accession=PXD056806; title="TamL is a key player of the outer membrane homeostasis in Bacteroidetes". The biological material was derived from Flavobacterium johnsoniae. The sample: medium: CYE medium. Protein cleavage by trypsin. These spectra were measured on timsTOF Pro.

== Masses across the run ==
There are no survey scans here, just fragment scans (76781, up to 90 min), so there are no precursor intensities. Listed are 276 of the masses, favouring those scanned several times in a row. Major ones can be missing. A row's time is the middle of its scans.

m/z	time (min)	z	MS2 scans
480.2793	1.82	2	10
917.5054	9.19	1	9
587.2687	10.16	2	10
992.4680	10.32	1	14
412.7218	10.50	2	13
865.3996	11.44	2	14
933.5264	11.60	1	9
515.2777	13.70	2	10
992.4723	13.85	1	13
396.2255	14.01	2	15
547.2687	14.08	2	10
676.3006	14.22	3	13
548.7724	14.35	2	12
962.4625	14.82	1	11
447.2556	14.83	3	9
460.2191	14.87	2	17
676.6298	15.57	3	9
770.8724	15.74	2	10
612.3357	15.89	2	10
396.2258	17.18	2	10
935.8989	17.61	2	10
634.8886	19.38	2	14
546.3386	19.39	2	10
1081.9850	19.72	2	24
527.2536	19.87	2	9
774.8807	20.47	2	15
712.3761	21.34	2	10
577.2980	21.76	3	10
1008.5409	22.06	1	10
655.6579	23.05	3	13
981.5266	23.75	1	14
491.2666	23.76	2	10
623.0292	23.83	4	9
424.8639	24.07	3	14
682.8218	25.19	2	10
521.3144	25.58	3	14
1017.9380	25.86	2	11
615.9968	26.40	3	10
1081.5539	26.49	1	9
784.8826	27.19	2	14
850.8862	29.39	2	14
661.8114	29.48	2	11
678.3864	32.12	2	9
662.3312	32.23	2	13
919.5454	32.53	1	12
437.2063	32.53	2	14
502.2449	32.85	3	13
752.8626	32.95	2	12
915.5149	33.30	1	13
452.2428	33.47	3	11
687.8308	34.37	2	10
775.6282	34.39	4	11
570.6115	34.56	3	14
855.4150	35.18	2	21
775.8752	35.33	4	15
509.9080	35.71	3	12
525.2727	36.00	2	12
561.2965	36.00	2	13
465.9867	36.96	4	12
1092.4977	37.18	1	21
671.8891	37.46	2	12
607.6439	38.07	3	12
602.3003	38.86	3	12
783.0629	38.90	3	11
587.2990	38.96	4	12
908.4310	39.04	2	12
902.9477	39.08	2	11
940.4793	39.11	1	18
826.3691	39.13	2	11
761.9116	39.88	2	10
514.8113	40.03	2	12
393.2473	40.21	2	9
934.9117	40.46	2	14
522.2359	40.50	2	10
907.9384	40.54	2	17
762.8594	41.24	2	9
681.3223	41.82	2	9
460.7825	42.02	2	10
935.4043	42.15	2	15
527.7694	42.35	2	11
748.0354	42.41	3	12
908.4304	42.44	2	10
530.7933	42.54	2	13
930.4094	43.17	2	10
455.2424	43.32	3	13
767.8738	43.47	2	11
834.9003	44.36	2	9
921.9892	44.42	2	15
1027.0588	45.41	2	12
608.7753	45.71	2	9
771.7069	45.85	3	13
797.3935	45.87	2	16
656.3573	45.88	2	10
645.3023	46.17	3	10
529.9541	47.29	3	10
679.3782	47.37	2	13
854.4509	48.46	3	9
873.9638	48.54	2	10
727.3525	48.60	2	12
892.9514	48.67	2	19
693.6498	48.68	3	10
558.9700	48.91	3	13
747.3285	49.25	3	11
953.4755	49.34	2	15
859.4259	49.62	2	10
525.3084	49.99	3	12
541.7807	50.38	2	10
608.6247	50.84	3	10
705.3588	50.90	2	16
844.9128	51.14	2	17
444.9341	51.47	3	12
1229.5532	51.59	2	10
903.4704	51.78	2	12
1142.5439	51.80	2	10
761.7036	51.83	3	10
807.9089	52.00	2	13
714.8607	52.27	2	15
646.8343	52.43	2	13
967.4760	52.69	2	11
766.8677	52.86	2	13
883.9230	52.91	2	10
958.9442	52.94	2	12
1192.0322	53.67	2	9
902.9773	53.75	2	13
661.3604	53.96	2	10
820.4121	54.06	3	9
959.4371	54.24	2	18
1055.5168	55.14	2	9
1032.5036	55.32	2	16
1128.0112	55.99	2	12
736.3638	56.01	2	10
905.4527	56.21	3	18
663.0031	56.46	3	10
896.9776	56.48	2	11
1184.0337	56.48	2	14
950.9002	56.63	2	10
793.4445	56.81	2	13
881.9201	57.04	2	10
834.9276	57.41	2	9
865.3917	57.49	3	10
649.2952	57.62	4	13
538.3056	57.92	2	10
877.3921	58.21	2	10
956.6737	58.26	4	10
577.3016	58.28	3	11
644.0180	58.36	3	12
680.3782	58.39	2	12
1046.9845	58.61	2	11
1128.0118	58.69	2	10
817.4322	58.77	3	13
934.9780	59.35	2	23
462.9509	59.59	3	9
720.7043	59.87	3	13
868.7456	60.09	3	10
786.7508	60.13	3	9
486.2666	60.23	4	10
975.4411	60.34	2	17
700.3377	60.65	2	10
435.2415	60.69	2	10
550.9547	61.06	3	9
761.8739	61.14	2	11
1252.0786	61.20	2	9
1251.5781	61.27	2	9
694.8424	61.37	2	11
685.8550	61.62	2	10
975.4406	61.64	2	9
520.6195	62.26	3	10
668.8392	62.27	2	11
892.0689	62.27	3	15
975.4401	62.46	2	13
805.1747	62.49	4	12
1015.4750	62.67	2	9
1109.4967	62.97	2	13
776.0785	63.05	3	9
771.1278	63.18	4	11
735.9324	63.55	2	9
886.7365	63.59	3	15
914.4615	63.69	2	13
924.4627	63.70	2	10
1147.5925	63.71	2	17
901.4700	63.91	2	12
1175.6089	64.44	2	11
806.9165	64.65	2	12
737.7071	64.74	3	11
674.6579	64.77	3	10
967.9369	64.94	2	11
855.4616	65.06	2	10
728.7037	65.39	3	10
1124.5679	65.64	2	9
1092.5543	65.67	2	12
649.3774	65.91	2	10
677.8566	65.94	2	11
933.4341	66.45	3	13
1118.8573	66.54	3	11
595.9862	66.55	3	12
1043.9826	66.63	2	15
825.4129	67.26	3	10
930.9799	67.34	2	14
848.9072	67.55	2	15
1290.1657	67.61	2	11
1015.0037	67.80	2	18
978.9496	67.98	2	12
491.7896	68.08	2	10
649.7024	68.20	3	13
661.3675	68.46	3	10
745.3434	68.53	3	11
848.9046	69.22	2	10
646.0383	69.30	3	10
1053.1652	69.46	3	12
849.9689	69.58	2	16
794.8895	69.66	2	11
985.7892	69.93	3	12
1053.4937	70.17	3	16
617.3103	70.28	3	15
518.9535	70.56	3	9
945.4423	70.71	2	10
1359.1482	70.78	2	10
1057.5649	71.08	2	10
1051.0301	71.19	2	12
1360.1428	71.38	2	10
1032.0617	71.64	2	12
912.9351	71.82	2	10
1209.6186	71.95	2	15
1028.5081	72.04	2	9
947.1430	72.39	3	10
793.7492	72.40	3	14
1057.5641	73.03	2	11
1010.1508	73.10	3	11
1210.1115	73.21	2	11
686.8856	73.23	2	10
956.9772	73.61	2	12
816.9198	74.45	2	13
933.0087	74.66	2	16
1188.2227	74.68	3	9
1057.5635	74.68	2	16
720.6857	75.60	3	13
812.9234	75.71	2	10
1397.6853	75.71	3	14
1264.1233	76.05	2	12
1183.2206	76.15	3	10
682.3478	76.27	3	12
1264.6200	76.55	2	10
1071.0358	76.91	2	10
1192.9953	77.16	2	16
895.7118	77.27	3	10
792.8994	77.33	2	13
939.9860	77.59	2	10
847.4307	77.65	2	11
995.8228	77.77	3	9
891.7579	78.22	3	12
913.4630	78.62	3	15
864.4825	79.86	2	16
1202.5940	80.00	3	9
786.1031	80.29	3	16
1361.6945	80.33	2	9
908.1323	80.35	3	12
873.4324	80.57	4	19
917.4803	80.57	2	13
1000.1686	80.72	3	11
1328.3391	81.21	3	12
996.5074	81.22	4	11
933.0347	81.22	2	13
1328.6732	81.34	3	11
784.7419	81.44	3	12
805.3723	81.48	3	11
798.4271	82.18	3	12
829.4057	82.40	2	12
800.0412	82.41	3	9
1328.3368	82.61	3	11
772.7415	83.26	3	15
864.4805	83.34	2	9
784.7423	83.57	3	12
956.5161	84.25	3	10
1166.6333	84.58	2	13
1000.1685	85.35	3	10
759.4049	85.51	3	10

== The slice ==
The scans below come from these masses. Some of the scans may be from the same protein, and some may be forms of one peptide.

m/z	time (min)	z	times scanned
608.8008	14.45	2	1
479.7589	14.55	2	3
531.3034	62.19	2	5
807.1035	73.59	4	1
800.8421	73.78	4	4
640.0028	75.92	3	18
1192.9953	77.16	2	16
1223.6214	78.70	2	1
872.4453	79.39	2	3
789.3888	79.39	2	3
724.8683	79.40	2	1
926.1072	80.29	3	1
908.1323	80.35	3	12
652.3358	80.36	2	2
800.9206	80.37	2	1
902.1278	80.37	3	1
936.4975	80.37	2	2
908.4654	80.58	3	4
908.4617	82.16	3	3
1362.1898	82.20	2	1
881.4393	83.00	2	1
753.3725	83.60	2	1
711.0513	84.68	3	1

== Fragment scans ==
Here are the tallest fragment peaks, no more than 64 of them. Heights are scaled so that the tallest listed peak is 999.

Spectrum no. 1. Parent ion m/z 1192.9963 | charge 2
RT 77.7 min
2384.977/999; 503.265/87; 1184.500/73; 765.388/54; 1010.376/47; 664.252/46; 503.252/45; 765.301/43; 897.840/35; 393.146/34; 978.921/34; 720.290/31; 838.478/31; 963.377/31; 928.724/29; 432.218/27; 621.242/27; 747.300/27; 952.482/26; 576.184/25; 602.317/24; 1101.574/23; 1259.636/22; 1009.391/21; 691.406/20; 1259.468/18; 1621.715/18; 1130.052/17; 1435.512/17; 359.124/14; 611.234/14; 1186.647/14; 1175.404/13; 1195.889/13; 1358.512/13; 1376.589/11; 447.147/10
Annotated peaks: 432.218 is y3; 503.252 is y4; 602.317 is y5; 765.388 is y6; 1376.589 is y10; 664.252 is b6; 765.301 is b7; 1009.391 is b9; 576.184 is b5-NH3; 747.300 is b7-H2O; 1184.500 is precursor-NH3(2+); 2384.977 is precursor
Best hit: AENDYATEDFM(ox)MWYVAEQR
Reliability: 0.50
Runners-up: AENDYATEDFMM(ox)WYVAEQR - 0.35
Protein: Ferritin (Fjoh_0690, A5FM49)

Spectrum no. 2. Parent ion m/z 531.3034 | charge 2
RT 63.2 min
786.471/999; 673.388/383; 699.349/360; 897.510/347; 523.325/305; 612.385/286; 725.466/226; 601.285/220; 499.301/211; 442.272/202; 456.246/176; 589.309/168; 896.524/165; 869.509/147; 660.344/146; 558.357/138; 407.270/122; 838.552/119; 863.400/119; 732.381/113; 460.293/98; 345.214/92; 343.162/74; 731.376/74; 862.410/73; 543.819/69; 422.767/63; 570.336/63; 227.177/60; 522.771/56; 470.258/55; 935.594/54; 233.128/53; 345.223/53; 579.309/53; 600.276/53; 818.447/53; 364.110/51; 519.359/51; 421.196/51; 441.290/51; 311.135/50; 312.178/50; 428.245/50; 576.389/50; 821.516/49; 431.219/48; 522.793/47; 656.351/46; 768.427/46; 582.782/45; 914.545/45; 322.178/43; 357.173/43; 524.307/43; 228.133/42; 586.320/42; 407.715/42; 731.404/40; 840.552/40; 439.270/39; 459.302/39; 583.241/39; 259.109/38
Annotated peaks: 558.357 is y5; 673.388 is y6; 786.471 is y7; 914.545 is y8; 731.376 is b6; 442.272 is y4-NH3; 656.351 is y6-NH3; 896.524 is y8-H2O; 897.510 is y8-NH3; 259.109 is b2-NH3; 522.793 is precursor-NH3(2+); 343.162 is int(DVQ); 456.246 is int(QLDV)
Best hit: FQLDVQIAK
Reliability: 0.99
Runners-up: n/a
Protein: Ferritin (Fjoh_0690, A5FM49)

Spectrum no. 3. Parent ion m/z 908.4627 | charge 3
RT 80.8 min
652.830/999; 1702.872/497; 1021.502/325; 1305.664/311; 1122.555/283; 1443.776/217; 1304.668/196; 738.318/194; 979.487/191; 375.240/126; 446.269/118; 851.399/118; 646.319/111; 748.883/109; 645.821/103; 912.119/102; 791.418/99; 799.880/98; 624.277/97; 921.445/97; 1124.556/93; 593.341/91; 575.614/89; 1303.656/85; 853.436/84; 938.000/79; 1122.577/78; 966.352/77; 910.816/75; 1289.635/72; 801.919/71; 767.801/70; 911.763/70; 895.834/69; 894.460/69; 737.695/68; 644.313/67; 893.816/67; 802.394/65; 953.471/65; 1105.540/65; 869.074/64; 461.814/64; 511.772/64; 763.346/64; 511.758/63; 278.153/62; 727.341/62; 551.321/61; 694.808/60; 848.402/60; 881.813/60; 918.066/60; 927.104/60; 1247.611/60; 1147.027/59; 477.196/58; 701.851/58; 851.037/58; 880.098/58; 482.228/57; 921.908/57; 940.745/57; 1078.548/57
Annotated peaks: 375.240 is y3; 446.269 is y4; 593.341 is y5; 979.487 is y8; 1078.548 is y9; 1304.668 is y11; 652.830 is y11(2+); 1702.872 is y15; 624.277 is b5; 738.318 is b7; 851.399 is b8; 1021.502 is b10; 1122.555 is b11; 644.313 is y11-NH3(2+); 1305.664 is y11+i
Best hit: YITDMGGIAVTPSIPEVQ(deam)QEFASLR
Reliability: 0.45
Runners-up: YITDMGGIAVTPSIPEVQQ(deam)EFASLR - 0.40
Protein: Ferritin (Fjoh_0690, A5FM49)

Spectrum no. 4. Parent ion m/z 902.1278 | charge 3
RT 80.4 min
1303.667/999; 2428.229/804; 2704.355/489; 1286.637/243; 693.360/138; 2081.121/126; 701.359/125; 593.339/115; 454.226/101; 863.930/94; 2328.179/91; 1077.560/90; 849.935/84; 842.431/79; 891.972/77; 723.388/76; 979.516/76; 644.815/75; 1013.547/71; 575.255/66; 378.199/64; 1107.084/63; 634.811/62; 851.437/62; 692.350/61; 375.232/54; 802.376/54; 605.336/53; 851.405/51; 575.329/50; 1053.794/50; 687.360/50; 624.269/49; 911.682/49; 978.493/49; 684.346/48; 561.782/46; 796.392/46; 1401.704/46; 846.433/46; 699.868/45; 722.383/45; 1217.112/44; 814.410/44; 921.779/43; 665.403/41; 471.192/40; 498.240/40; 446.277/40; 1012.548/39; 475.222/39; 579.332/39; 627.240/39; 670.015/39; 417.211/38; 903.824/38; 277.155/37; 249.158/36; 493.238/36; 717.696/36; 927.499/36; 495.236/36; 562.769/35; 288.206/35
Annotated peaks: 288.206 is y2; 375.232 is y3; 446.277 is y4; 593.339 is y5; 722.383 is y6; 978.493 is y8; 1077.560 is y9; 1303.667 is y11; 842.431 is y15(2+); 891.972 is y16(2+); 927.499 is y17(2+); 1012.548 is y19(2+); 2081.121 is y20; 2428.229 is y23; 277.155 is b2; 378.199 is b3; 493.238 is b4; 624.269 is b5; 851.405 is b8; 1401.704 is b14; 575.329 is y5-H2O; 417.211 is y7-NH3(2+); 1286.637 is y11-NH3; 699.868 is y12-H2O(2+); 475.222 is b4-H2O; 249.158 is a2; 2704.355 is precursor
Best hit: YITDMGGIAVTPS(-h2o)IPEVQQEFASLR
Reliability: 0.60
Runners-up: YITDMGGIAVT(-h2o)PSIPEVQQEFASLR - 0.25; anything else - 0.15
Protein: Ferritin (Fjoh_0690, A5FM49)

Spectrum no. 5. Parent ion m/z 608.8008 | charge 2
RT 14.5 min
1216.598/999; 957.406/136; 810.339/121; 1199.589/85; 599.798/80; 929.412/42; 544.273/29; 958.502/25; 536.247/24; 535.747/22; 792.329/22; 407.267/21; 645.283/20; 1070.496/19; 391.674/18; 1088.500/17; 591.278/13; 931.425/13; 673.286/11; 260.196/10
Annotated peaks: 260.196 is y2; 407.267 is y3; 958.502 is y7; 544.273 is y8(2+); 673.286 is b5; 810.339 is b6; 957.406 is b7; 1070.496 is b8; 535.747 is b8(2+); 792.329 is b6-H2O; 645.283 is a5; 929.412 is a7; 599.798 is precursor-H2O(2+); 1216.598 is precursor; 536.247 is b8(2+)+i
Best hit: EEEREHFLK
Reliability: 0.99
Runners-up: n/a
Protein: Ferritin (Fjoh_0690, A5FM49)

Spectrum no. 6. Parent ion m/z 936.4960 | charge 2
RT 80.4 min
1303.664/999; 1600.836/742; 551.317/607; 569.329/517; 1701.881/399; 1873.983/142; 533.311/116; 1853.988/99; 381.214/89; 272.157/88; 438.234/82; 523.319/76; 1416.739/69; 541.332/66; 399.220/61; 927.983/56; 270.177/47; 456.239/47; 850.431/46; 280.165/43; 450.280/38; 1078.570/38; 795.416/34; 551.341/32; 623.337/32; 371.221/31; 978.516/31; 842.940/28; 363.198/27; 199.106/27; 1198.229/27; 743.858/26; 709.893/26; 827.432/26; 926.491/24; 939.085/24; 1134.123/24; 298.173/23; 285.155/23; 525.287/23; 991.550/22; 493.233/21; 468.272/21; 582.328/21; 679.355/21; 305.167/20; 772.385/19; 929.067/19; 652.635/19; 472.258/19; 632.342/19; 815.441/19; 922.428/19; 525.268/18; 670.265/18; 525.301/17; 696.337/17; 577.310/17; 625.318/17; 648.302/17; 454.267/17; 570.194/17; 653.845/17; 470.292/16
Annotated peaks: 850.431 is y7; 978.516 is y8; 1303.664 is y11; 1416.739 is y12; 1600.836 is y14; 1701.881 is y15; 272.157 is b3; 456.239 is b5; 569.329 is b6; 795.416 is b8; 842.940 is y15-NH3(2+); 438.234 is b5-H2O; 551.317 is b6-H2O; 541.332 is a6; 927.983 is precursor-NH3(2+); 199.106 is int(TP); 280.165 is int(VTP-H2O); 298.173 is int(VTP); 399.220 is int(TPSI); 623.337 is int(PSIPEV)
Best hit: AVTPSIPEVQQEFASLR
Reliability: 0.50
Runners-up: anything else - 0.50
Protein: Ferritin (Fjoh_0690, A5FM49), if the peptide is right

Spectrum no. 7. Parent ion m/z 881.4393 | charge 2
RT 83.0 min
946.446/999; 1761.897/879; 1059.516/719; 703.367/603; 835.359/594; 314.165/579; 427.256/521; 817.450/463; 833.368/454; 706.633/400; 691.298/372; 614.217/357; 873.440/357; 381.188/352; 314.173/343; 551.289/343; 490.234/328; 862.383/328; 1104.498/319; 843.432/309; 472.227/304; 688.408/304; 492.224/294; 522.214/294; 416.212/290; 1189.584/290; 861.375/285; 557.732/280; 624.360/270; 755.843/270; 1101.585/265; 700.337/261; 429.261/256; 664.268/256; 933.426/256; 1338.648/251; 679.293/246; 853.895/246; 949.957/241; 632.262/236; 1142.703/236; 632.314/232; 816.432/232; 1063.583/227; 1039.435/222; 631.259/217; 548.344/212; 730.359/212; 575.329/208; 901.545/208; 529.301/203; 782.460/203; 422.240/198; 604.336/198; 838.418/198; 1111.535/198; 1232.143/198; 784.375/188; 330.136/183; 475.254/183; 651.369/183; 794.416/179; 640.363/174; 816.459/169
Annotated peaks: 475.254 is y5; 833.368 is y8; 946.446 is y9; 314.173 is b3; 427.256 is b4; 703.367 is b6; 816.459 is b7; 700.337 is y7-H2O; 1761.897 is precursor
Best hit: ALELFELIDENEAAGK
Reliability: 0.90
Runners-up: n/a
Protein: Ferritin (Fjoh_0690, A5FM49)

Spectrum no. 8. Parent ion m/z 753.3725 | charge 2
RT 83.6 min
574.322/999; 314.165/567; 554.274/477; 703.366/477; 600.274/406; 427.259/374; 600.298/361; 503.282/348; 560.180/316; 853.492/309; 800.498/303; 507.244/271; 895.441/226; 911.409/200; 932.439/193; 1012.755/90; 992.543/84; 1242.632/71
Against scan 7, this peptide measures about 256.13 Da lighter. The peaks in common include scan 7's b3, b4 and b6.
Annotated peaks: 932.439 is y8; 314.165 is b3; 427.259 is b4; 574.322 is b5; 703.366 is b6; 560.180 is y5-NH3
Best hit: ALELFELIDENEA
Reliability: 0.70
Runners-up: anything else - 0.30
Protein: Ferritin (Fjoh_0690, A5FM49), if the peptide is right

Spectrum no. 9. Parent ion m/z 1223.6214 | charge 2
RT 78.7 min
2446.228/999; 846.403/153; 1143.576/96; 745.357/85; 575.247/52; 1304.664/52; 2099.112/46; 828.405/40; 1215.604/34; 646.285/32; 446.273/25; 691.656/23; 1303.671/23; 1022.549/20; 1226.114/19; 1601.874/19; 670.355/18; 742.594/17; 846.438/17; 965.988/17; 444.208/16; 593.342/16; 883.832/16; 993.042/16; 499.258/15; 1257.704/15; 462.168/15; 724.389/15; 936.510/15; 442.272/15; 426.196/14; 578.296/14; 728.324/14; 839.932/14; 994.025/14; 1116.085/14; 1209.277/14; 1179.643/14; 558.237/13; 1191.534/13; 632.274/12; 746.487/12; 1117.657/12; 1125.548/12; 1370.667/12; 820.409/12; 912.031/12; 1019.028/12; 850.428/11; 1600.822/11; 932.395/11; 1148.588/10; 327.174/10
Annotated peaks: 446.273 is y4; 593.342 is y5; 850.428 is y7; 1303.671 is y11; 1600.822 is y14; 936.510 is y17(2+); 993.042 is y18(2+); 2099.112 is y20; 462.168 is b5; 575.247 is b6; 646.285 is b7; 745.357 is b8; 846.403 is b9; 1143.576 is b12; 828.405 is b9-H2O; 1125.548 is b12-H2O; 2446.228 is precursor
Best hit: TDMGGIAVTPSIPEVQQEFASLR
Reliability: 0.90
Runners-up: n/a
Protein: Ferritin (Fjoh_0690, A5FM49)

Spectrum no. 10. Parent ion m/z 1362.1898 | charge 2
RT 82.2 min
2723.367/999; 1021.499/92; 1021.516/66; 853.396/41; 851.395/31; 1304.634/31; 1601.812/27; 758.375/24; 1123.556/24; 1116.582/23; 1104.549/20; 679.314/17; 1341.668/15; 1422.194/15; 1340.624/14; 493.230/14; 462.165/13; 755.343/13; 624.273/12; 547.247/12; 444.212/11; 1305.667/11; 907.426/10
Annotated peaks: 1304.634 is y11; 1601.812 is y14; 493.230 is b4; 624.273 is b5; 851.395 is b8; 1021.499 is b10; 1104.549 is b11-H2O; 2723.367 is precursor
Best hit: YITDMGGIAVTPSIPEVQQ(deam)EFASLR
Reliability: 0.40
Runners-up: YITDMGGIAVTPSIPEVQ(deam)QEFASLR - 0.40; anything else - 0.20
Protein: Ferritin (Fjoh_0690, A5FM49), if the peptide is right

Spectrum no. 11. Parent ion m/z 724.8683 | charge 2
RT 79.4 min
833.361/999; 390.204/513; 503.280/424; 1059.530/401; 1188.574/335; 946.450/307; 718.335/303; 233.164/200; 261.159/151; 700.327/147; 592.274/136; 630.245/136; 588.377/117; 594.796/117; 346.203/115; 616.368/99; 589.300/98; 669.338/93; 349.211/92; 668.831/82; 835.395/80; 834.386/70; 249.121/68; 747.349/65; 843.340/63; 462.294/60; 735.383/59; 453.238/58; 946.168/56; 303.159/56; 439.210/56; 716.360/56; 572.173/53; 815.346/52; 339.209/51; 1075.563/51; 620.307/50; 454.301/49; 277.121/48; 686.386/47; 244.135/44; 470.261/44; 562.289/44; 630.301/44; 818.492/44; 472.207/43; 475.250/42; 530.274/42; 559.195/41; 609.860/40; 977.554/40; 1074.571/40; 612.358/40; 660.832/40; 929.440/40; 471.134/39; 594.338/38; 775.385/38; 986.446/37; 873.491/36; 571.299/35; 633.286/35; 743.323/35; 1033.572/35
Against scan 7, the neutral mass is about 313.14 Da lighter. Recurring here: that scan's y5, y8 and y9.
Annotated peaks: 346.203 is y4; 475.250 is y5; 589.300 is y6; 718.335 is y7; 833.361 is y8; 946.450 is y9; 1059.530 is y10; 530.274 is y10(2+); 1188.574 is y11; 594.796 is y11(2+); 261.159 is b2; 390.204 is b3; 503.280 is b4; 616.368 is b5; 700.327 is y7-H2O; 815.346 is y8-H2O; 233.164 is a2; 588.377 is a5; 716.360 is precursor-NH3(2+); 472.207 is int(IDEN)
Best hit: LFELIDENEAAGK
Reliability: 0.99
Runners-up: n/a
Protein: Ferritin (Fjoh_0690, A5FM49)

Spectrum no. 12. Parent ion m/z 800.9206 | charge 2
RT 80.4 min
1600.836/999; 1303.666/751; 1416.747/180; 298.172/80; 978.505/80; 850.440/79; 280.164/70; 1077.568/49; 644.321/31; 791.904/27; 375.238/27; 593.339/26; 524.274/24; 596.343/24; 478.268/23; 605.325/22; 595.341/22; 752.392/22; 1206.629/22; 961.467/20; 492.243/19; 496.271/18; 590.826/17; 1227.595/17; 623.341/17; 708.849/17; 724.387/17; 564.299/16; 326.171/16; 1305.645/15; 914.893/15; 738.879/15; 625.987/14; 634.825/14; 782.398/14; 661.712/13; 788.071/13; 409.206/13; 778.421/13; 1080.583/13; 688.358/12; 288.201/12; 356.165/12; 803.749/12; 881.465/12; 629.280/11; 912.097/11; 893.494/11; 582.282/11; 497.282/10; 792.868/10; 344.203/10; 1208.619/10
Compared with scan 9, the neutral mass is about 845.40 Da lighter. Shared peaks include that scan's y5, y7 and y11. Moved by the same mass: scan 9's b12 to 298.172 (b3 here).
Annotated peaks: 288.201 is y2; 375.238 is y3; 593.339 is y5; 850.440 is y7; 978.505 is y8; 1077.568 is y9; 1206.629 is y10; 1303.666 is y11; 1416.747 is y12; 752.392 is y13(2+); 298.172 is b3; 524.274 is b5; 623.341 is b6; 961.467 is y8-NH3; 280.164 is b3-H2O; 605.325 is b6-H2O; 595.341 is a6; 791.904 is precursor-H2O(2+); 1600.836 is precursor; 326.171 is int(PEV)
Best hit: PSIPEVQQEFASLR
Reliability: 0.99
Runners-up: n/a
Protein: Ferritin (Fjoh_0690, A5FM49)

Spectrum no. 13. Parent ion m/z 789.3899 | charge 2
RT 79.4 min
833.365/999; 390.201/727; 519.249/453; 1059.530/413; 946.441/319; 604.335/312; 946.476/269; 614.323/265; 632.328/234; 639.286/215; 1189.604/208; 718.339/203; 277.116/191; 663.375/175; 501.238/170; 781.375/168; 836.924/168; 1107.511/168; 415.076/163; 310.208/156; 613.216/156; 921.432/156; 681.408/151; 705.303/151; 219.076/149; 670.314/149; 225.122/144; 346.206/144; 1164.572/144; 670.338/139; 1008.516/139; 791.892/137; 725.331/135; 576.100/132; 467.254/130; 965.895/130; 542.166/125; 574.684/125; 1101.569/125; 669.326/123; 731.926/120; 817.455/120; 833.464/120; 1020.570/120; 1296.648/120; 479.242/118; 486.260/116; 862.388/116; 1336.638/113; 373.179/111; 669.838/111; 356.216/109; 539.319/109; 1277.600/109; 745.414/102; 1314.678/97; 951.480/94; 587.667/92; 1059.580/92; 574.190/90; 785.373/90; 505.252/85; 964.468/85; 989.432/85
Relative to scan 11, the neutral mass is about 129.04 Da heavier. Shared peaks include scan 11's y4, y7, y8, y9 and y10. Shifted by that mass: scan 11's b2 to 390.201 (b3 here), b3 to 519.249 (b4 here), b4 to 632.328 (b5 here), b5 to 745.414 (b6 here).
Annotated peaks: 346.206 is y4; 718.339 is y7; 833.365 is y8; 946.441 is y9; 1059.530 is y10; 390.201 is b3; 519.249 is b4; 632.328 is b5; 745.414 is b6; 225.122 is b2-H2O; 501.238 is b4-H2O; 614.323 is b5-H2O; 604.335 is a5; 356.216 is int(ELI)
Best hit: ELFELIDENEAAGK
Reliability: 0.90
Runners-up: n/a
Protein: Ferritin (Fjoh_0690, A5FM49)

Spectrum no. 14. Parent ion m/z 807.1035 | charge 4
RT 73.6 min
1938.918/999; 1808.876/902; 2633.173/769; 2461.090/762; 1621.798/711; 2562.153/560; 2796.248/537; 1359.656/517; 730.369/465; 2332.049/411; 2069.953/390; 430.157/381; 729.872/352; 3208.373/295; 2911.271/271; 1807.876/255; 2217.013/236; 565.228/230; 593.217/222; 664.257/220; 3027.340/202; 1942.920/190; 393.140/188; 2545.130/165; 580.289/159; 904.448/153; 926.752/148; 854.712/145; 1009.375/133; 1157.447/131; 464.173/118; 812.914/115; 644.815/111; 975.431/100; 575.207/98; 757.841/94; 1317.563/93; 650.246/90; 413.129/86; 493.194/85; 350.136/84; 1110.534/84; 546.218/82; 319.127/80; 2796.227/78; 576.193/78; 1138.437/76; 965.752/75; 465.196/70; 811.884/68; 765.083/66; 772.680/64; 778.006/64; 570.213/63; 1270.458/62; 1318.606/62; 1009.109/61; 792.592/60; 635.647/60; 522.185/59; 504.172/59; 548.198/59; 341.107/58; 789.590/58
Annotated peaks: 580.289 is y9(2+); 644.815 is y10(2+); 1359.656 is y11; 729.872 is y12(2+); 1621.798 is y13; 1807.876 is y14; 904.448 is y14(2+); 1938.918 is y15; 2069.953 is y16; 2217.013 is y17; 2332.049 is y18; 2461.090 is y19; 2562.153 is y20; 854.712 is y20(3+); 2633.173 is y21; 2796.248 is y22; 2911.271 is y23; 1009.109 is y24(3+); 430.157 is b4; 593.217 is b5; 664.257 is b6; 1009.375 is b9; 2545.130 is y20-NH3; 413.129 is b4-NH3; 575.207 is b5-H2O; 576.193 is b5-NH3; 1138.437 is b10-H2O; 1270.458 is b11-NH3; 565.228 is a5; 350.136 is int(DYA); 393.140 is int(NDY); 465.196 is int(YATE); 493.194 is int(TEDF); 522.185 is int(ENDY); 730.369 is y12(2+)+i
Best hit: AENDYATEDFMMWYVAEQREEEKNAR
Reliability: 0.99
Runners-up: n/a
Protein: Ferritin (Fjoh_0690, A5FM49)

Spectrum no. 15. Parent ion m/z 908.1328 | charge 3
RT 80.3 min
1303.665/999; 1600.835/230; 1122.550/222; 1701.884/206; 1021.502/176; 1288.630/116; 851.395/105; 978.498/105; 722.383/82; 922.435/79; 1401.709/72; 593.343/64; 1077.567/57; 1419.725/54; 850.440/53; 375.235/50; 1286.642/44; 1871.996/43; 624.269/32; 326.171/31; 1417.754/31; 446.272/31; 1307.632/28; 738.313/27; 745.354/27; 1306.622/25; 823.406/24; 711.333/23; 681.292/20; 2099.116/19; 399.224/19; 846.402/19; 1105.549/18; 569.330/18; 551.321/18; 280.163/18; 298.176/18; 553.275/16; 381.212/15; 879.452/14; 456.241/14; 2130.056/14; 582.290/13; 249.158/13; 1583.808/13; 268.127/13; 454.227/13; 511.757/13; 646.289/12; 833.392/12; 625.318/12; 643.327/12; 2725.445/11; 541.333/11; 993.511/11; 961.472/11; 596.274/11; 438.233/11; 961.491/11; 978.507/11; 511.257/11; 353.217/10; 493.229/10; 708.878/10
Relative to scan 9, this peptide measures about 276.15 Da heavier. The peaks in common include scan 9's y4, y5, y7, y11, y14 and y20. Moved by the same mass: scan 9's b5 to 738.313 (b7 here), b6 to 851.395 (b8 here), b7 to 922.435 (b9 here), b8 to 1021.502 (b10 here), b9 to 1122.550 (b11 here).
Annotated peaks: 375.235 is y3; 446.272 is y4; 593.343 is y5; 722.383 is y6; 850.440 is y7; 978.498 is y8; 1077.567 is y9; 1303.665 is y11; 708.878 is y12(2+); 1600.835 is y14; 1701.884 is y15; 1871.996 is y17; 2099.116 is y20; 493.229 is b4; 624.269 is b5; 681.292 is b6; 738.313 is b7; 851.395 is b8; 922.435 is b9; 1021.502 is b10; 1122.550 is b11; 1419.725 is b14; 2130.056 is b20; 961.472 is y8-NH3; 1286.642 is y11-NH3; 643.327 is y11-H2O(2+); 1583.808 is y14-NH3; 833.392 is b8-H2O; 1288.630 is b13-H2O; 1401.709 is b14-H2O; 249.158 is a2; 596.274 is a5; 823.406 is a8; 993.511 is a10; 298.176 is int(VTP); 326.171 is int(PEV); 399.224 is int(TPSI); 454.227 is int(PEVQ); 582.290 is int(PEVQQ); 711.333 is int(PEVQQE)
Best hit: YITDMGGIAVTPSIPEVQQEFASLR
Reliability: 0.99
Runners-up: n/a
Protein: Ferritin (Fjoh_0690, A5FM49)

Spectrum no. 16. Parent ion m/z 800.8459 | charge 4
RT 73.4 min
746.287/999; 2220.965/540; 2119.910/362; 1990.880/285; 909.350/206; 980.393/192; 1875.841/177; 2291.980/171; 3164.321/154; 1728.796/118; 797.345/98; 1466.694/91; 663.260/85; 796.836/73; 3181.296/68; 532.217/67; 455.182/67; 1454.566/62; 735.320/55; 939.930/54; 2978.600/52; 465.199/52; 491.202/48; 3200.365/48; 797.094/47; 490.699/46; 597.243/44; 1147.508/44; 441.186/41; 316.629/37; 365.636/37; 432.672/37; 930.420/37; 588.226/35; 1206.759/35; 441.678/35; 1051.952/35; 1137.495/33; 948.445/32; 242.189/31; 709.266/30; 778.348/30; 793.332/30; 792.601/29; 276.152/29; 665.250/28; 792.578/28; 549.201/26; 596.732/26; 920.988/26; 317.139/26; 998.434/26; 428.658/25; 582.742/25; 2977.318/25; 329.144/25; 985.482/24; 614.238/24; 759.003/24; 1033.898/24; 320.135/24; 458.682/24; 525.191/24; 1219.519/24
Annotated peaks: 276.152 is y2; 1466.694 is y11; 1728.796 is y13; 1875.841 is y14; 1990.880 is y15; 2119.910 is y16; 2220.965 is y17; 2291.980 is y18; 317.139 is b2; 746.287 is b6; 909.350 is b7; 455.182 is b7(2+); 980.393 is b8; 490.699 is b8(2+); 663.260 is b11(2+); 930.420 is y7-NH3; 1051.952 is y16-NH3(2+); 1137.495 is y18-H2O(2+); 1219.519 is y19-NH3(2+); 614.238 is b5-NH3; 532.217 is b9-H2O(2+); 596.732 is b10-H2O(2+); 1454.566 is b12-H2O; 1033.898 is b16-NH3(2+); 329.144 is int(AEQ); 465.199 is int(YATE); 491.202 is b8(2+)+i
Best hit: C(cam)RAENDYATEDFMMWYVAEQREEEK
Reliability: 0.90
Runners-up: n/a
Protein: Ferritin (Fjoh_0690, A5FM49)

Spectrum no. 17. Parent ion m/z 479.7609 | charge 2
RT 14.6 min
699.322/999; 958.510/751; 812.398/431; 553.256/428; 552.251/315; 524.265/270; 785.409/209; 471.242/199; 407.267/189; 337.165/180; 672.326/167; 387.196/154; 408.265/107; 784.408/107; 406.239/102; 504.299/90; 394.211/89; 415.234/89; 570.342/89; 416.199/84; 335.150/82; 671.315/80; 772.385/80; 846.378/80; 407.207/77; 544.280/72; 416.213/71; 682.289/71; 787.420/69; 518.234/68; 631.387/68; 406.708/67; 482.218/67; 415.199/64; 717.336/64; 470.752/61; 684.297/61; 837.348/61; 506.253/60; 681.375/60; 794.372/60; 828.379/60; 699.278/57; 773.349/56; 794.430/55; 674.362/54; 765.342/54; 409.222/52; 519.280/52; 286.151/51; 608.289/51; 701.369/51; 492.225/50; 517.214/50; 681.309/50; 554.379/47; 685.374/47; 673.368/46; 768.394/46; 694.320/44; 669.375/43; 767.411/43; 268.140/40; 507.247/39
Compared with scan 5, the neutral mass is about 258.08 Da lighter. Recurring here: scan 5's y3. Shifted by that mass, divided by the ion's charge: scan 5's b5 to 415.199 (b3 here), b6 to 552.251 (b4 here), b7 to 699.322 (b5 here), b8 to 812.398 (b6 here), b8(2+) to 406.708 (b6(2+) here).
Annotated peaks: 407.267 is y3; 673.368 is y5; 415.234 is y6(2+); 286.151 is b2; 415.199 is b3; 552.251 is b4; 699.322 is b5; 812.398 is b6; 406.708 is b6(2+); 406.239 is y6-H2O(2+); 268.140 is b2-H2O; 681.309 is b5-H2O; 682.289 is b5-NH3; 387.196 is a3; 784.408 is a6; 470.752 is precursor-H2O(2+); 471.242 is precursor-NH3(2+); 958.510 is precursor
Best hit: EREHFLK
Reliability: 0.98
Runners-up: n/a
Protein: Ferritin (Fjoh_0690, A5FM49)

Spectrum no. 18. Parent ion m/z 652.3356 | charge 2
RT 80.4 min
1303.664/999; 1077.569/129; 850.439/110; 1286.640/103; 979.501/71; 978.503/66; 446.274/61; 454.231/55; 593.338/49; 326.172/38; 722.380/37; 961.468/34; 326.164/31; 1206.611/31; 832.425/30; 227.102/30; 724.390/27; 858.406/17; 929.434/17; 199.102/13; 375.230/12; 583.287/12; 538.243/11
Compared with scan 12, the neutral mass is about 297.17 Da lighter. Shared peaks include scan 12's y3, y5, y7, y8, y9 and y10. Moved by the same mass: that scan's b5 to 227.102 (b2 here), b6 to 326.172 (b3 here).
Annotated peaks: 375.230 is y3; 446.274 is y4; 593.338 is y5; 722.380 is y6; 850.439 is y7; 978.503 is y8; 1077.569 is y9; 1206.611 is y10; 227.102 is b2; 326.172 is b3; 454.231 is b4; 858.406 is b7; 929.434 is b8; 832.425 is y7-H2O; 961.468 is y8-NH3; 1303.664 is precursor; 979.501 is y8+i
Best hit: PEVQQEFASLR
Reliability: 0.99
Runners-up: n/a
Protein: Ferritin (Fjoh_0690, A5FM49)

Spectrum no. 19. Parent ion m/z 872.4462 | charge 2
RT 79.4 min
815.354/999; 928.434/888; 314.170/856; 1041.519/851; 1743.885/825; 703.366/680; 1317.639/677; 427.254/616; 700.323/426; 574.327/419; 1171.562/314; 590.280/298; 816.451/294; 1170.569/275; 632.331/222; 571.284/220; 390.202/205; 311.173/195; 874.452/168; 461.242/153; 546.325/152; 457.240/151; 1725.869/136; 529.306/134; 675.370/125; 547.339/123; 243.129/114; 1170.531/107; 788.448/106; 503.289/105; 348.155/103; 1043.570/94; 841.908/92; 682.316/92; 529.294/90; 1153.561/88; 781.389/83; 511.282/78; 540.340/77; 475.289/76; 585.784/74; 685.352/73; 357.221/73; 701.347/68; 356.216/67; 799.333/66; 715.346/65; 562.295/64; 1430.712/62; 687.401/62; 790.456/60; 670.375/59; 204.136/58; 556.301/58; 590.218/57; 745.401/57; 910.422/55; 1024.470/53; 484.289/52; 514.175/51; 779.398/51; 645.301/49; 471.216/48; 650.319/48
Against scan 7, the neutral mass is about 17.99 Da lighter. The peaks in common include that scan's b3, b4, b6 and b7.
Annotated peaks: 204.136 is y2; 457.240 is y5; 571.284 is y6; 700.323 is y7; 815.354 is y8; 928.434 is y9; 1041.519 is y10; 1170.569 is y11; 585.784 is y11(2+); 1317.639 is y12; 1430.712 is y13; 314.170 is b3; 427.254 is b4; 574.327 is b5; 703.366 is b6; 816.451 is b7; 682.316 is y7-H2O; 910.422 is y9-H2O; 650.319 is y12-H2O(2+); 685.352 is b6-H2O; 546.325 is a5; 675.370 is a6; 1743.885 is precursor; 356.216 is int(LEL); 390.202 is int(ELF); 503.289 is int(LELF); 1171.562 is y11+i
Best hit: ALELFELIDENE(-h2o)AAGK
Reliability: 0.80
Runners-up: anything else - 0.20
Protein: Ferritin (Fjoh_0690, A5FM49), if the peptide is right

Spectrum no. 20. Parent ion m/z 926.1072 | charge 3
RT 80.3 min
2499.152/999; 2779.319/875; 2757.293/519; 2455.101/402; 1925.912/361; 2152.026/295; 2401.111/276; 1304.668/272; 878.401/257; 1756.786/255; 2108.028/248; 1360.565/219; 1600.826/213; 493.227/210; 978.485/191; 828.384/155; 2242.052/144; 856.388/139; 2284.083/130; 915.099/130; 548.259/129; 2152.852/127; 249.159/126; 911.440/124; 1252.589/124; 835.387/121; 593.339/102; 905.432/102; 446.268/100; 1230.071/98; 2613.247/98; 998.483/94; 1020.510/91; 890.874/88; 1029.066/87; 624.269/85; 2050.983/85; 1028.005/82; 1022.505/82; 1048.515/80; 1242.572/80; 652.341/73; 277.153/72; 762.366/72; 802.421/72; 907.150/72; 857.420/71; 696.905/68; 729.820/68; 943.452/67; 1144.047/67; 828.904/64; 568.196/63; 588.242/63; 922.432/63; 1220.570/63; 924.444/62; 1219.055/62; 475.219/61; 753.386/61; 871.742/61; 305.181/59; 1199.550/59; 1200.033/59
Annotated peaks: no assignments
Best hit: no confident match

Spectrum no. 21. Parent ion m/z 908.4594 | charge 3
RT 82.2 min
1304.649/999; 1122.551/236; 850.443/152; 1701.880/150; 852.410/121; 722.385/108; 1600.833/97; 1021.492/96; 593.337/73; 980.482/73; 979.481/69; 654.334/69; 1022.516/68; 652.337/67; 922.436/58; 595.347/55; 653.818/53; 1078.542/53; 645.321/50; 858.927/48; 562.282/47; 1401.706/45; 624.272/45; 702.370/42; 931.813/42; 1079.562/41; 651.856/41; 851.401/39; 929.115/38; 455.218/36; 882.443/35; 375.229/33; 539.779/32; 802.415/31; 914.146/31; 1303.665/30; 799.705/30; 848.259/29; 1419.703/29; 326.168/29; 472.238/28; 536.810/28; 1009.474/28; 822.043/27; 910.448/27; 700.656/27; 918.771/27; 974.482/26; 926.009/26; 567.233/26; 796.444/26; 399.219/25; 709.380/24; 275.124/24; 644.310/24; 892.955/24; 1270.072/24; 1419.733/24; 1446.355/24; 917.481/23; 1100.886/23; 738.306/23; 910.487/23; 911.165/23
Against scan 15, this peptide measures about 0.98 Da heavier. Shared peaks include that scan's b9, b10, b11, b14, y3, y5, y6 and y7. Moved by the same mass, divided by the ion's charge: scan 15's y8 to 979.481, y9 to 1078.542, y11 to 1304.649, y12(2+) to 709.380.
Annotated peaks: 375.229 is y3; 593.337 is y5; 722.385 is y6; 850.443 is y7; 979.481 is y8; 1078.542 is y9; 539.779 is y9(2+); 1304.649 is y11; 709.380 is y12(2+); 624.272 is b5; 738.306 is b7; 851.401 is b8; 922.436 is b9; 1021.492 is b10; 1122.551 is b11; 1419.733 is b14; 644.310 is y11-NH3(2+); 892.955 is y16-NH3(2+); 1401.706 is b14-H2O; 326.168 is int(PEV); 980.482 is y8+i
Best hit: YITDMGGIAVTPSIPEVQ(deam)QEFASLR
Reliability: 0.95
Runners-up: n/a
Protein: Ferritin (Fjoh_0690, A5FM49)

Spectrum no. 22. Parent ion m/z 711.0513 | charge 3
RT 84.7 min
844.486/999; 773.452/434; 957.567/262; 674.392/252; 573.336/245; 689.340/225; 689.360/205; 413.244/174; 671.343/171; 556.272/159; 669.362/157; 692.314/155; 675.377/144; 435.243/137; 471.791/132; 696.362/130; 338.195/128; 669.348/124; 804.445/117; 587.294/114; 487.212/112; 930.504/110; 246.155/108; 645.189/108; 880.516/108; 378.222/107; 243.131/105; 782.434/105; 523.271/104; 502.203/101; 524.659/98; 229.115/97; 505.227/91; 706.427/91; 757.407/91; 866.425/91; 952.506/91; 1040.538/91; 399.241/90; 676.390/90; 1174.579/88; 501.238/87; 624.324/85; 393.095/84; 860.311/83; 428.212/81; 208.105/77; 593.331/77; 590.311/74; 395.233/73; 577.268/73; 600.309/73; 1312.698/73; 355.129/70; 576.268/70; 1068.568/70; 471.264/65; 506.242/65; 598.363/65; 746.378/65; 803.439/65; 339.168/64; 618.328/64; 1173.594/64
Annotated peaks: 573.336 is y5; 674.392 is y6; 773.452 is y7; 844.486 is y8; 957.567 is y9; 229.115 is b2; 505.227 is b4; 689.360 is b6; 930.504 is b8; 1173.594 is b10; 378.222 is y7-H2O(2+); 804.445 is y15-H2O(2+); 487.212 is b4-H2O; 600.309 is b5-H2O; 671.343 is b6-H2O; 428.212 is int(NEIA)
Best hit: EVFEIALQNEIAVTQAINK at M+1
Reliability: 0.75
Runners-up: EVFEIALQN(deam)EIAVTQAINK - 0.05; EVFEIALQ(deam)NEIAVTQAINK - 0.05
Protein: Ferritin (Fjoh_0690, A5FM49)

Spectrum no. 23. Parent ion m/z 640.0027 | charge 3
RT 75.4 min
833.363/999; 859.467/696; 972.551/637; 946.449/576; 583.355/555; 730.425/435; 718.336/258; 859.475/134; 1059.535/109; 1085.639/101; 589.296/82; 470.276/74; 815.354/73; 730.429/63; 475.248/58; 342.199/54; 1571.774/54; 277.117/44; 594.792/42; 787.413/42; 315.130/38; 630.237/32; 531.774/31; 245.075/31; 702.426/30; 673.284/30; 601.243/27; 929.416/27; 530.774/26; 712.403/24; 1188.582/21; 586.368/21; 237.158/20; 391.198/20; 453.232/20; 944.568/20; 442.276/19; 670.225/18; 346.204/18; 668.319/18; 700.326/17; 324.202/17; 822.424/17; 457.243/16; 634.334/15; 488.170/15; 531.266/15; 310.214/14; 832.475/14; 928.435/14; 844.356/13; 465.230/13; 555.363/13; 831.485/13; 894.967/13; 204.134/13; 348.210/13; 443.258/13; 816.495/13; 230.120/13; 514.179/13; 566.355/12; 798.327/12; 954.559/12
Compared with scan 7, this peptide measures about 156.12 Da heavier. Recurring here: scan 7's y5, y8 and y9.
Annotated peaks: 204.134 is y2; 346.204 is y4; 475.248 is y5; 589.296 is y6; 718.336 is y7; 833.363 is y8; 946.449 is y9; 1059.535 is y10; 1188.582 is y11; 594.792 is y11(2+); 668.319 is y12(2+); 470.276 is b4; 583.355 is b5; 730.425 is b6; 859.467 is b7; 972.551 is b8; 1085.639 is b9; 822.424 is b14(2+); 457.243 is y5-H2O; 700.326 is y7-H2O; 815.354 is y8-H2O; 928.435 is y9-H2O; 929.416 is y9-NH3; 324.202 is b3-NH3; 712.403 is b6-H2O; 442.276 is a4; 555.363 is a5; 702.426 is a6; 634.334 is precursor-NH3(3+); 245.075 is int(DE); 277.117 is int(FE); 315.130 is int(NEA)
Best hit: RALELFELIDENEAAGK
Reliability: 0.99
Runners-up: n/a
Protein: Ferritin (Fjoh_0690, A5FM49)

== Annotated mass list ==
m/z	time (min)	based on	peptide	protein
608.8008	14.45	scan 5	EEEREHFLK	Ferritin (A5FM49)
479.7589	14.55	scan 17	EREHFLK	Ferritin (A5FM49)
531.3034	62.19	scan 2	FQLDVQIAK	Ferritin (A5FM49)
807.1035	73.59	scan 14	AENDYATEDFMMWYVAEQREEEKNAR	Ferritin (A5FM49)
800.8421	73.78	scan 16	C(cam)RAENDYATEDFMMWYVAEQREEEK	Ferritin (A5FM49)
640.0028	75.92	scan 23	RALELFELIDENEAAGK	Ferritin (A5FM49)
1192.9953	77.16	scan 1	AENDYATEDFM(ox)MWYVAEQR (site uncertain)	Ferritin (A5FM49)
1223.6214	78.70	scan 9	TDMGGIAVTPSIPEVQQEFASLR	Ferritin (A5FM49)
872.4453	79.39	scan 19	ALELFELIDENE(-h2o)AAGK (uncertain)	Ferritin (A5FM49), if the peptide is right
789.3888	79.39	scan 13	ELFELIDENEAAGK	Ferritin (A5FM49)
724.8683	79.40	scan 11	LFELIDENEAAGK	Ferritin (A5FM49)
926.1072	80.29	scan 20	unknown	-
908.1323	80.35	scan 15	YITDMGGIAVTPSIPEVQQEFASLR	Ferritin (A5FM49)
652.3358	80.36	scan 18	PEVQQEFASLR	Ferritin (A5FM49)
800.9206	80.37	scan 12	PSIPEVQQEFASLR	Ferritin (A5FM49)
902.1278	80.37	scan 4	YITDMGGIAVTPS(-h2o)IPEVQQEFASLR (site uncertain)	Ferritin (A5FM49)
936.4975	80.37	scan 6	AVTPSIPEVQQEFASLR (uncertain)	Ferritin (A5FM49), if the peptide is right
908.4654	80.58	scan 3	YITDMGGIAVTPSIPEVQ(deam)QEFASLR (site uncertain)	Ferritin (A5FM49)
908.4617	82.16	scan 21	YITDMGGIAVTPSIPEVQ(deam)QEFASLR	Ferritin (A5FM49)
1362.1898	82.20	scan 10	YITDMGGIAVTPSIPEVQQ(deam)EFASLR (only a guess)	Ferritin (A5FM49), if the peptide is right
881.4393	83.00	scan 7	ALELFELIDENEAAGK	Ferritin (A5FM49)
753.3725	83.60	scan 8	ALELFELIDENEA (uncertain)	Ferritin (A5FM49), if the peptide is right
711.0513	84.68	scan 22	EVFEIALQNEIAVTQAINK at M+1 (modification uncertain)	Ferritin (A5FM49)

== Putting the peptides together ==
- Scans 1, 2, 3, 4, 5, 7, 9, 11, 12, 13, 14, 15, 16, 17, 18, 21, 22 and 23: 15 peptides of Ferritin (Fjoh_0690, A5FM49). These scans cover residues 57-65, 69-112 and 117-170 of its 172 residues. Scans 6, 8, 10 and 19 may belong here too.